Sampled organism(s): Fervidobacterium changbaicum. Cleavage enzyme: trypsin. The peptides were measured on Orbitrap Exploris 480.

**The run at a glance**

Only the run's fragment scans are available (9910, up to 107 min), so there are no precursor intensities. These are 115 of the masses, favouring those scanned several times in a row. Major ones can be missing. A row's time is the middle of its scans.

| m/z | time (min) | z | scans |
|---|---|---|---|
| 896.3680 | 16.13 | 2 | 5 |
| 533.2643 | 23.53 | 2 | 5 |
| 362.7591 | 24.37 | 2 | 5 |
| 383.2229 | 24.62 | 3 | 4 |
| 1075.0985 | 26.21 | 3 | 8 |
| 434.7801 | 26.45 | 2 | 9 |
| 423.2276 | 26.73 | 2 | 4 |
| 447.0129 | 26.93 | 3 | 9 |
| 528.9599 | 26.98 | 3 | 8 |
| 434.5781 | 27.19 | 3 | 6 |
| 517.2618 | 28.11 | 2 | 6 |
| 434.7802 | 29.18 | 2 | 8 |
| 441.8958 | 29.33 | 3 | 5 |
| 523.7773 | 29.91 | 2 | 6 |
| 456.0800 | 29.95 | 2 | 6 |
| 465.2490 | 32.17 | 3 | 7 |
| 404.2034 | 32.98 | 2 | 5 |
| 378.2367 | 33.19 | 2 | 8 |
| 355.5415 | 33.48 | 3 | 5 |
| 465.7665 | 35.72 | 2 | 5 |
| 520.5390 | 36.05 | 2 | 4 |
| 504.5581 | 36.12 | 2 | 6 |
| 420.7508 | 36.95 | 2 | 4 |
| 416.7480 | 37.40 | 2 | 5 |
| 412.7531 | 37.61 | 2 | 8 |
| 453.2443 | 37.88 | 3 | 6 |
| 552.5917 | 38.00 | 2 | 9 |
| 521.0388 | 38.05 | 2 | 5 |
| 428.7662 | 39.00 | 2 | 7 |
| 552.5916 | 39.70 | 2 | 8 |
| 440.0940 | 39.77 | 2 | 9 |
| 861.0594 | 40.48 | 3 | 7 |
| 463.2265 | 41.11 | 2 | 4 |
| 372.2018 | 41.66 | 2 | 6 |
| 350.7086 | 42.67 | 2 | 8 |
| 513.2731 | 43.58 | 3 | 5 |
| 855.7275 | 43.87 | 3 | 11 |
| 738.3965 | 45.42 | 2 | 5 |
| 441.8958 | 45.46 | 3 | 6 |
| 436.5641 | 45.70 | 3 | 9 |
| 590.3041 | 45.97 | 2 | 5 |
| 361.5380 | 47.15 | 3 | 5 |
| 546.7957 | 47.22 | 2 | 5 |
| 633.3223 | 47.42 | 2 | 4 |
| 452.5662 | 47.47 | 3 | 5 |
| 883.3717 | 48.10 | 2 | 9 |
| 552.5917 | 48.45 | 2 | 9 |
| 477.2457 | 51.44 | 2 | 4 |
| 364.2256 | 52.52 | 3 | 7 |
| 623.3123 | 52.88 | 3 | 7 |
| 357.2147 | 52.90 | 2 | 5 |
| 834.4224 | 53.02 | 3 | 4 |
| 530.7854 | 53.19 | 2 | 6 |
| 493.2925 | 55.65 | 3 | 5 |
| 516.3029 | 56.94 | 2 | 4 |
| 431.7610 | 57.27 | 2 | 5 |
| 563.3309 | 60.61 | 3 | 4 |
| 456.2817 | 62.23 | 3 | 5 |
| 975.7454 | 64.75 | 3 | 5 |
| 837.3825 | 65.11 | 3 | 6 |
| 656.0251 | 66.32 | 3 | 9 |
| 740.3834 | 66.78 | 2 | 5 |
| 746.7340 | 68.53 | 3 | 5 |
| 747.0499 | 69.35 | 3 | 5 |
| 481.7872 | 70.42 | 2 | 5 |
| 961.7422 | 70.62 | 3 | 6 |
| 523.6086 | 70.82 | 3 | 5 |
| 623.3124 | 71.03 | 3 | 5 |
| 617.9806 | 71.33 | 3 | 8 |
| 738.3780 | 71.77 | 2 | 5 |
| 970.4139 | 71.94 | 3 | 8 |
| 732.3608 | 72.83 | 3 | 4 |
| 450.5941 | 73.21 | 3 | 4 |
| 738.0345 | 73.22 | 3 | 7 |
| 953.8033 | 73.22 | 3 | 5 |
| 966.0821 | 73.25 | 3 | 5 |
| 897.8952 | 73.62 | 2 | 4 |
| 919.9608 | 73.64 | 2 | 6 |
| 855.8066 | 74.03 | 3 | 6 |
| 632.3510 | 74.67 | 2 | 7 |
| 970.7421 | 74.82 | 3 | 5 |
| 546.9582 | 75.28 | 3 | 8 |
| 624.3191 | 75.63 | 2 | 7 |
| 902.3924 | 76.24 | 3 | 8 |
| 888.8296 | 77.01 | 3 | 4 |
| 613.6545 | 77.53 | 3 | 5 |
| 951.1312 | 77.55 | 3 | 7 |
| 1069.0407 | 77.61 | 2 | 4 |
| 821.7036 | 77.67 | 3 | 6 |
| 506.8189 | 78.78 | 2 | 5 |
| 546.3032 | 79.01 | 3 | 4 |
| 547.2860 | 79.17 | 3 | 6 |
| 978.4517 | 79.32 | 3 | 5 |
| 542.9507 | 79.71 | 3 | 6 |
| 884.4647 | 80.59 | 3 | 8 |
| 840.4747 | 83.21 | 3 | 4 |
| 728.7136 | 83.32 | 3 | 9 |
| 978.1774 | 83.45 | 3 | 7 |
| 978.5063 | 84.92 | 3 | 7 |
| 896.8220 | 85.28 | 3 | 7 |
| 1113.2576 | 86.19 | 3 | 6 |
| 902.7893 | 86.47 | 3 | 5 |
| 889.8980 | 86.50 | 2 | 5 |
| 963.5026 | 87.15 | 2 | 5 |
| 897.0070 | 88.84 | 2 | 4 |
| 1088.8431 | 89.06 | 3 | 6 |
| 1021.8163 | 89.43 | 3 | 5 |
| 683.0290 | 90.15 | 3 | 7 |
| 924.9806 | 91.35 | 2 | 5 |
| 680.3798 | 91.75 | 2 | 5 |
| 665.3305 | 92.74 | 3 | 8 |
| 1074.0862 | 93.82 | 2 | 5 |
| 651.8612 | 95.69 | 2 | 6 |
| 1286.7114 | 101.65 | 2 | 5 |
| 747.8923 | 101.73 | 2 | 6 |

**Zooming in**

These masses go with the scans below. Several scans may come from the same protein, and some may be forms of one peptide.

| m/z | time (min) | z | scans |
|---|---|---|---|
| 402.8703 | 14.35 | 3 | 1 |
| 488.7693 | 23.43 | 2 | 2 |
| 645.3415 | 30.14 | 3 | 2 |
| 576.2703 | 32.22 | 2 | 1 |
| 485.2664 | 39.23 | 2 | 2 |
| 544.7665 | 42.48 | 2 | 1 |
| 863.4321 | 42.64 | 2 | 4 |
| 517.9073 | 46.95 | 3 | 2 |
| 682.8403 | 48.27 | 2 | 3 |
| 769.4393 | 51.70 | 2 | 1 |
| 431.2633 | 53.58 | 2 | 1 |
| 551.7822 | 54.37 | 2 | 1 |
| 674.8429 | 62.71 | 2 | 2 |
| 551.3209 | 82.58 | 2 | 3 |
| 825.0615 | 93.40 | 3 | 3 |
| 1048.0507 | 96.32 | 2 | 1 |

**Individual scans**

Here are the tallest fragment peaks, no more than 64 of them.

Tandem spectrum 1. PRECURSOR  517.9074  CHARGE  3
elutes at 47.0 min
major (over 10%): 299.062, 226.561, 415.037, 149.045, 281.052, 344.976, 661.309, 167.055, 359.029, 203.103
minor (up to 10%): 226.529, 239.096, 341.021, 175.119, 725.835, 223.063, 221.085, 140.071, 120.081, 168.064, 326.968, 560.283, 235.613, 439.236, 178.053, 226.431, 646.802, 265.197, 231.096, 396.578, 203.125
Fragment assignments:
mz,ion
120.081,immonium F
175.119,y1
203.103,a2
231.096,b2
439.236,y3
560.283,y8^2+
661.309,y10^2+
725.835,y11^2+
Proposed peptide: TESDRFTFETYR (90%)
Source protein: Fibronectin type III domain-containing protein (CBS1_08430, A0ABX5QT92)

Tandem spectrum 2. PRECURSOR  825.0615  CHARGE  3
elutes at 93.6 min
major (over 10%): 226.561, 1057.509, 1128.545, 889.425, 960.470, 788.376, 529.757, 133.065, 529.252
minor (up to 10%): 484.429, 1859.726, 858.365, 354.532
Fragment assignments:
mz,ion
529.252,y8^2+
529.757,y8^2+ isotope
788.376,y5
858.365,b7
889.425,y6
960.470,y7
1057.509,y8
1128.545,y9
Proposed peptide: TDDEIFHTISSVAPATTYYWR (90%)
Source protein: Fibronectin type III domain-containing protein (CBS1_08430, A0ABX5QT92)

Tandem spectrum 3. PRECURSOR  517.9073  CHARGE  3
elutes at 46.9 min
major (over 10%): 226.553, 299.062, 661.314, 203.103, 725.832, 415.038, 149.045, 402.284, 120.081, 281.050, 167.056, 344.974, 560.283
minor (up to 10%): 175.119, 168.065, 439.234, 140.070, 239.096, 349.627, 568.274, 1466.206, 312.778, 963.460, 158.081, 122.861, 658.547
Same precursor as scan 1 and at about the same time. Shared peaks include scan 1's y1, y3, y8^2+, y10^2+ and y11^2+.
Fragment assignments:
mz,ion
120.081,immonium F
175.119,y1
203.103,a2
439.234,y3
560.283,y8^2+
568.274,y4
661.314,y10^2+
725.832,y11^2+
963.460,y7
Proposed peptide: TESDRFTFETYR (99%)
Source protein: Fibronectin type III domain-containing protein (CBS1_08430, A0ABX5QT92)

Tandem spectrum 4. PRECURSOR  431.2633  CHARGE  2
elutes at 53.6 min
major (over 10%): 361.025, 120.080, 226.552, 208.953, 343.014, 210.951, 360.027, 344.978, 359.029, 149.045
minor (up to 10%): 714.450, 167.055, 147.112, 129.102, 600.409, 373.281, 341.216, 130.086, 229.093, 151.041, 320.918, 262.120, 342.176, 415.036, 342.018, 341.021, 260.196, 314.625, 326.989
Fragment assignments:
mz,ion
120.080,immonium F
129.102,y1-H2O
130.086,y1-NH3
147.112,y1
260.196,y2
262.120,b2
341.216,internal NLL
342.176,internal NNL
373.281,y3
600.409,y5
714.450,y6
Proposed peptide: FNNLLLK (85%)
Source protein: Fibronectin type III domain-containing protein (CBS1_08430, A0ABX5QT92)

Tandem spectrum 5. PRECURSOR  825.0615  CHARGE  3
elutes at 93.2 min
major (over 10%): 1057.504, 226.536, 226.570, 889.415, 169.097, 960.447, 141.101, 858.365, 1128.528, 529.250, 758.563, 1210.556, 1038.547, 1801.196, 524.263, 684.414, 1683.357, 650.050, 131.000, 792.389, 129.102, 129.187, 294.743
Same precursor as scan 2 and at about the same time. Recurring here: that scan's b7, y6, y8, y8^2+ and y9.
Fragment assignments:
mz,ion
141.101,internal AP-CO
169.097,internal AP
524.263,y3
529.250,y8^2+
858.365,b7
889.415,y6
960.447,y7
1057.504,y8
1128.528,y9
Proposed peptide: TDDEIFHTISSVAPATTYYWR (90%)
Source protein: Fibronectin type III domain-containing protein (CBS1_08430, A0ABX5QT92)

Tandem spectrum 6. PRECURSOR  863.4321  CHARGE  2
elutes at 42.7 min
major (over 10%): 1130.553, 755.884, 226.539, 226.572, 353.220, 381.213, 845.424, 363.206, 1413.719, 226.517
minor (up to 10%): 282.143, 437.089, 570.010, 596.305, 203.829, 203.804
Fragment assignments:
mz,ion
282.143,internal PPS
381.213,internal PPSV
596.305,b6
755.884,y15^2+
845.424,y8
1130.553,y11
1413.719,y14
Proposed peptide: NTPPSVPTSPYPANGAR (90%)
Source protein: Fibronectin type III domain-containing protein (CBS1_08430, A0ABX5QT92)

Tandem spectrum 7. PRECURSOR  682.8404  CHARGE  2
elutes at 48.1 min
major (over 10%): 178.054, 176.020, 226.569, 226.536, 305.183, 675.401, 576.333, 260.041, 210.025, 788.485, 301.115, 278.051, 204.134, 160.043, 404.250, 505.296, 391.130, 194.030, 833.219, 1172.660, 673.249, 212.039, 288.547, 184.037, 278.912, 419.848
Fragment assignments:
mz,ion
204.134,y2
301.115,b3
305.183,y3
391.130,internal NM[Oxidation]E
404.250,y4
505.296,y5
576.333,y6
673.249,b6-NH3
675.401,y7
788.485,y8
Proposed peptide: ADNM[Oxidation]ELVATVTGK (99%)
Source protein: Fibronectin type III domain-containing protein (CBS1_08430, A0ABX5QT92)

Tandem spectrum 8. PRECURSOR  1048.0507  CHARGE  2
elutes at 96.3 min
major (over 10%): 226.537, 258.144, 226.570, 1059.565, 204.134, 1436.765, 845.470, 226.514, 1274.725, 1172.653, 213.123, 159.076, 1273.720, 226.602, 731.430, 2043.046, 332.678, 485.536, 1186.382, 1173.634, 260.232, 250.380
Fragment assignments:
mz,ion
159.076,b2
204.134,y2
258.144,b3
731.430,y7
845.470,y8
1059.565,y10
1172.653,y11
1436.765,y13
Proposed peptide: SAVLSNSYTIDVNSLLDVGK (90%)
Source protein: Fibronectin type III domain-containing protein (CBS1_08430, A0ABX5QT92)

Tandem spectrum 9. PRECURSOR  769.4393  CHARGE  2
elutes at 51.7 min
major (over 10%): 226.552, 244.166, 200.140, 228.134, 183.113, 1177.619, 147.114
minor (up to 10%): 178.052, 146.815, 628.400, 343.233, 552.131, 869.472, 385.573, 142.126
Fragment assignments:
mz,ion
147.114,y1
200.140,a2
228.134,b2
244.166,y2
343.233,y3
628.400,y6
1177.619,b12-H2O
Proposed peptide: QVVNGGQNISVVVPK (90%)
Source protein: Fibronectin type III domain-containing protein (CBS1_08430, A0ABX5QT92)

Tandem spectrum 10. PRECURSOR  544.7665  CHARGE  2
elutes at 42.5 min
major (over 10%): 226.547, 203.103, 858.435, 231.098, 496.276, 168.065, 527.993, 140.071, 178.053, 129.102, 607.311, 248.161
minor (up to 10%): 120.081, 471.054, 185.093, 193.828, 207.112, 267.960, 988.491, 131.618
Fragment assignments:
mz,ion
120.081,immonium F
129.102,y1-H2O
203.103,a2
231.098,b2
248.161,y2
496.276,y4
607.311,y5-NH3
858.435,y7
Proposed peptide: TESFQFTTK (80%)
Source protein: Fibronectin type III domain-containing protein (CBS1_08430, A0ABX5QT92), if the peptide is right

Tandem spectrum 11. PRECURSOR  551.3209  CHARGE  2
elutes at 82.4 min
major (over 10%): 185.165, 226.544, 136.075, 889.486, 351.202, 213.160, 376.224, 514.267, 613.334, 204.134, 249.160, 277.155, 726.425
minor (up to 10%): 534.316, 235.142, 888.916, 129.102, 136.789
Fragment assignments:
mz,ion
129.102,y1-H2O
136.075,immonium Y
185.165,a2
204.134,y2
213.160,b2
249.160,internal YL-CO
277.155,internal YL
351.202,y3
376.224,b3
514.267,y4
613.334,y5
726.425,y6
889.486,y7
Proposed peptide: LVYLVYFGK (99%)
Source protein: Fibronectin type III domain-containing protein (CBS1_08430, A0ABX5QT92)

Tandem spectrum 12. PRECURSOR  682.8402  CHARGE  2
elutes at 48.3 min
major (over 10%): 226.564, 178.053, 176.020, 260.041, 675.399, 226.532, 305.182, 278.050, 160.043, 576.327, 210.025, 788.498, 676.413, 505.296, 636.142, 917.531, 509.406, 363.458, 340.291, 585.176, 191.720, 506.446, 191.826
Same precursor as scan 7 and at about the same time. Shared peaks include that scan's y3, y5, y6, y7 and y8.
Fragment assignments:
mz,ion
305.182,y3
505.296,y5
576.327,y6
675.399,y7
788.498,y8
917.531,y9
Proposed peptide: ADNM[Oxidation]ELVATVTGK (99%)
Source protein: Fibronectin type III domain-containing protein (CBS1_08430, A0ABX5QT92)

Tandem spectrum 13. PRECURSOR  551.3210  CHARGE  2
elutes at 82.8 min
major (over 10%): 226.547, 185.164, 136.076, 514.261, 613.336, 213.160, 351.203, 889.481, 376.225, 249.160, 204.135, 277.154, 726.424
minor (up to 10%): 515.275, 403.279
The same precursor as scan 11 and at about the same time. Recurring here: scan 11's b2, b3, y2, y3, y4, y5, y6 and y7.
Fragment assignments:
mz,ion
136.076,immonium Y
185.164,a2
204.135,y2
213.160,b2
249.160,internal YL-CO
277.154,internal YL
351.203,y3
376.225,b3
514.261,y4
613.336,y5
726.424,y6
889.481,y7
Proposed peptide: LVYLVYFGK (99%)
Source protein: Fibronectin type III domain-containing protein (CBS1_08430, A0ABX5QT92)

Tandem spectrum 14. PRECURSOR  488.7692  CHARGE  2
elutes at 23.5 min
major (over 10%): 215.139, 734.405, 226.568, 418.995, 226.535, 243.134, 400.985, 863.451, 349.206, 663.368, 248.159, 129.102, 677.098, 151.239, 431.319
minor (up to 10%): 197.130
Fragment assignments:
mz,ion
129.102,y1-H2O
215.139,a2
243.134,b2
248.159,y2
349.206,y3
663.368,y6
734.405,y7
863.451,y8
Proposed peptide: LEASNLTTK (99%)
Source protein: Fibronectin type III domain-containing protein (CBS1_08430, A0ABX5QT92)

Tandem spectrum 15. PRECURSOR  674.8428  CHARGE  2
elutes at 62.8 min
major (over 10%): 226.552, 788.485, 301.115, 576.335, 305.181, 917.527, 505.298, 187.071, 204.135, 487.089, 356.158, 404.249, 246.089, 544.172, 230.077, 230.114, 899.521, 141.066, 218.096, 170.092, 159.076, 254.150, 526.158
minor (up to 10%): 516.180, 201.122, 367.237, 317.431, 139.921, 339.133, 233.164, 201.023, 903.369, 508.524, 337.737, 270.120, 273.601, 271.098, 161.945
Against scan 12, this peptide measures about 15.99 Da lighter. Shared peaks include that scan's y3, y5, y6, y8 and y9.
Fragment assignments:
mz,ion
159.076,a2
187.071,b2
201.122,internal TV
204.135,y2
218.096,internal NM-CO
230.077,internal DN
246.089,internal NM
301.115,b3
305.181,y3
404.249,y4
505.298,y5
544.172,b5-NH3
576.335,y6
788.485,y8
899.521,y9-H2O
917.527,y9
Proposed peptide: ADNMELVATVTGK (99%)
Source protein: Fibronectin type III domain-containing protein (CBS1_08430, A0ABX5QT92)

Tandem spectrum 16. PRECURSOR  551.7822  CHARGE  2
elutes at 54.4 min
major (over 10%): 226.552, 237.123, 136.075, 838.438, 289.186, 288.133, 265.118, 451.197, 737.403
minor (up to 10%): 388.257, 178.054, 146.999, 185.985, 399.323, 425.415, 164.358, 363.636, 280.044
Fragment assignments:
mz,ion
136.075,immonium Y
237.123,a2
265.118,b2
288.133,internal TW
289.186,y3
388.257,y4
451.197,internal YTW
737.403,y6
838.438,y7
Proposed peptide: TYTWYVAAK (99%)
Source protein: Fibronectin type III domain-containing protein (CBS1_08430, A0ABX5QT92)

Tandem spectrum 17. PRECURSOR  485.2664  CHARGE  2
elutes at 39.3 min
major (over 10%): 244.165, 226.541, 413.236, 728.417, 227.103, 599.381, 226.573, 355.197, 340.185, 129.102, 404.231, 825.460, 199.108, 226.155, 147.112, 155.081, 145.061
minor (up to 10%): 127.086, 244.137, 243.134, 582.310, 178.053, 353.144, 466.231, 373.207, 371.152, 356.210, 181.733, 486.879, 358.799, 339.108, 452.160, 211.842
Fragment assignments:
mz,ion
127.086,internal GP-CO
129.102,y1-H2O
145.061,b2
147.112,y1
155.081,internal GP
199.108,internal PE-CO
226.155,y2-H2O
227.103,internal PE
243.134,internal EL
244.165,y2
340.185,internal PEL
353.144,b4-H2O
355.197,y3-H2O
371.152,b4
373.207,y3
404.231,y7-H2O^2+
413.236,y7^2+
466.231,b5-H2O
582.310,internal PELLE
599.381,y5
728.417,y6
825.460,y7
Proposed peptide: SGPELLEPK (99%)
Source protein: Fibronectin type III domain-containing protein (CBS1_08430, A0ABX5QT92)

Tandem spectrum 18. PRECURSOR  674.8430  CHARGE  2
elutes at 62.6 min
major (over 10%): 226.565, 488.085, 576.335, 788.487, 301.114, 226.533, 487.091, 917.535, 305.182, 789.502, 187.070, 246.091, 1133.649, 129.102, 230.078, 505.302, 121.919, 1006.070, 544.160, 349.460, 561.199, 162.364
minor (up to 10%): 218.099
Same precursor as scan 15 and at about the same time. Recurring here: scan 15's b2, b3, y3, y5, y6, y8 and y9.
Fragment assignments:
mz,ion
129.102,y1-H2O
187.070,b2
230.078,internal DN
246.091,internal NM
301.114,b3
305.182,y3
505.302,y5
561.199,b5
576.335,y6
788.487,y8
917.535,y9
Proposed peptide: ADNMELVATVTGK (99%)
Source protein: Fibronectin type III domain-containing protein (CBS1_08430, A0ABX5QT92)

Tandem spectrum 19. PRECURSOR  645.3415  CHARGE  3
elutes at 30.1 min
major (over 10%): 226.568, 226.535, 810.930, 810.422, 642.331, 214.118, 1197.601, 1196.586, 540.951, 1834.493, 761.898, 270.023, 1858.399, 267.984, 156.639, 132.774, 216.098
Fragment assignments:
mz,ion
214.118,b2
642.331,y6
761.898,y14^2+
810.422,y15^2+
810.930,y15^2+ isotope
1196.586,y11
Proposed peptide: VNTPPTKPELTNPANNAR (90%)
Source protein: Fibronectin type III domain-containing protein (CBS1_08430, A0ABX5QT92)

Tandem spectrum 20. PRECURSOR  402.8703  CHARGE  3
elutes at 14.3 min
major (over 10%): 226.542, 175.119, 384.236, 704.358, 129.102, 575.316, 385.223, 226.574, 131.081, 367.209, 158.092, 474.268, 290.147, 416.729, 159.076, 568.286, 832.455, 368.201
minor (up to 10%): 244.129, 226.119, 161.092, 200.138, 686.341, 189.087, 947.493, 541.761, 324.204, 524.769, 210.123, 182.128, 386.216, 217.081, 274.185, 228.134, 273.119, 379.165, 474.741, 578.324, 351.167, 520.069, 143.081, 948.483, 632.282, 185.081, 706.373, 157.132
Fragment assignments:
mz,ion
131.081,a2
158.092,y1-NH3
159.076,b2
161.092,internal ST-CO
175.119,y1
189.087,internal ST
217.081,internal TD
244.129,internal DK
273.119,y2-NH3
290.147,y2
385.223,y3-H2O
416.729,y7^2+
474.268,y4
524.769,y9^2+
568.286,y10^2+
575.316,y5
632.282,b6
686.341,y6-H2O
704.358,y6
832.455,y7
947.493,y8
Proposed peptide: ASTDKETALDR (99%)
Source protein: Fibronectin type III domain-containing protein (CBS1_08430, A0ABX5QT92)

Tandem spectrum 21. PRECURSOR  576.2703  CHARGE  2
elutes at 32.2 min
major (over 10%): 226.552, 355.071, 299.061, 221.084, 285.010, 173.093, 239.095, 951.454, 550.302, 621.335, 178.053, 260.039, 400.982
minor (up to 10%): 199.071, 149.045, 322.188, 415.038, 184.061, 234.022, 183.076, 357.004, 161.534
Fragment assignments:
mz,ion
173.093,a2
183.076,b2-H2O
322.188,y2
550.302,y4
621.335,y5
951.454,y8
Proposed peptide: EADTNAEVFR (90%)
Source protein: Fibronectin type III domain-containing protein (CBS1_08430, A0ABX5QT92)

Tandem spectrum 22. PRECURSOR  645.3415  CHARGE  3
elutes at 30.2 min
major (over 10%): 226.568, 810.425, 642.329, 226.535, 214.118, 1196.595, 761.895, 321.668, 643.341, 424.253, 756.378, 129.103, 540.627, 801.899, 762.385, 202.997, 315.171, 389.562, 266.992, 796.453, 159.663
The same precursor as scan 19 and at about the same time. Recurring here: scan 19's b2, y6, y11, y14^2+ and y15^2+.
Fragment assignments:
mz,ion
214.118,b2
321.668,y6^2+
424.253,internal PPTK
642.329,y6
756.378,y7
761.895,y14^2+
810.425,y15^2+
1196.595,y11
Proposed peptide: VNTPPTKPELTNPANNAR (90%)
Source protein: Fibronectin type III domain-containing protein (CBS1_08430, A0ABX5QT92)

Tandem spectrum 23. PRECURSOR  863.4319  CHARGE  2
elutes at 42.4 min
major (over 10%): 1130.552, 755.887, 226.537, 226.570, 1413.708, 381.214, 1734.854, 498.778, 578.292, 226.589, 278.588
Same precursor as scan 6 and at about the same time. Shared peaks include that scan's y11, y14 and y15^2+.
Fragment assignments:
mz,ion
381.214,internal PPSV
578.292,b6-H2O
755.887,y15^2+
1130.552,y11
1413.708,y14
Proposed peptide: NTPPSVPTSPYPANGAR (60%)
Source protein: Fibronectin type III domain-containing protein (CBS1_08430, A0ABX5QT92), if the peptide is right

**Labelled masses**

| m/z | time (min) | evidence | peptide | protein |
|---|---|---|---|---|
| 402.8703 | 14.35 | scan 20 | ASTDKETALDR | Fibronectin type III domain-containing protein (A0ABX5QT92) |
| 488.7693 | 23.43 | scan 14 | LEASNLTTK | Fibronectin type III domain-containing protein (A0ABX5QT92) |
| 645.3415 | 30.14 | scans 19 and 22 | VNTPPTKPELTNPANNAR | Fibronectin type III domain-containing protein (A0ABX5QT92) |
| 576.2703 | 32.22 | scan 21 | EADTNAEVFR | Fibronectin type III domain-containing protein (A0ABX5QT92) |
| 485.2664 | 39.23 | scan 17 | SGPELLEPK | Fibronectin type III domain-containing protein (A0ABX5QT92) |
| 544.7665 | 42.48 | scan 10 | TESFQFTTK (uncertain) | Fibronectin type III domain-containing protein (A0ABX5QT92), if the peptide is right |
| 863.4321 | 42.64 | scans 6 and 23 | NTPPSVPTSPYPANGAR | Fibronectin type III domain-containing protein (A0ABX5QT92) |
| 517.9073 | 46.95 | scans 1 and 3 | TESDRFTFETYR | Fibronectin type III domain-containing protein (A0ABX5QT92) |
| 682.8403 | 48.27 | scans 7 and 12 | ADNM[Oxidation]ELVATVTGK | Fibronectin type III domain-containing protein (A0ABX5QT92) |
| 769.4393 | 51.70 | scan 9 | QVVNGGQNISVVVPK | Fibronectin type III domain-containing protein (A0ABX5QT92) |
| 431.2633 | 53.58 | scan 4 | FNNLLLK | Fibronectin type III domain-containing protein (A0ABX5QT92) |
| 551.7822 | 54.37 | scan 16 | TYTWYVAAK | Fibronectin type III domain-containing protein (A0ABX5QT92) |
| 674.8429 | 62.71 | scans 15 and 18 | ADNMELVATVTGK | Fibronectin type III domain-containing protein (A0ABX5QT92) |
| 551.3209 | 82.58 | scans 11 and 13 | LVYLVYFGK | Fibronectin type III domain-containing protein (A0ABX5QT92) |
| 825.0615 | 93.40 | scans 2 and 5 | TDDEIFHTISSVAPATTYYWR | Fibronectin type III domain-containing protein (A0ABX5QT92) |
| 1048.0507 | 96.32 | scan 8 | SAVLSNSYTIDVNSLLDVGK | Fibronectin type III domain-containing protein (A0ABX5QT92) |

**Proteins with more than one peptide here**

- Scans 1, 2, 3, 4, 5, 6, 7, 8, 9, 11, 12, 13, 14, 15, 16, 17, 18, 19, 20, 21 and 22: 14 peptides of Fibronectin type III domain-containing protein (CBS1_08430, A0ABX5QT92). These scans cover residues 31-39, 68-92, 242-248, 319-336, 377-405, 412-440, 476-484 and 554-607 of its 731 residues. Scans 10 and 23 may belong here too.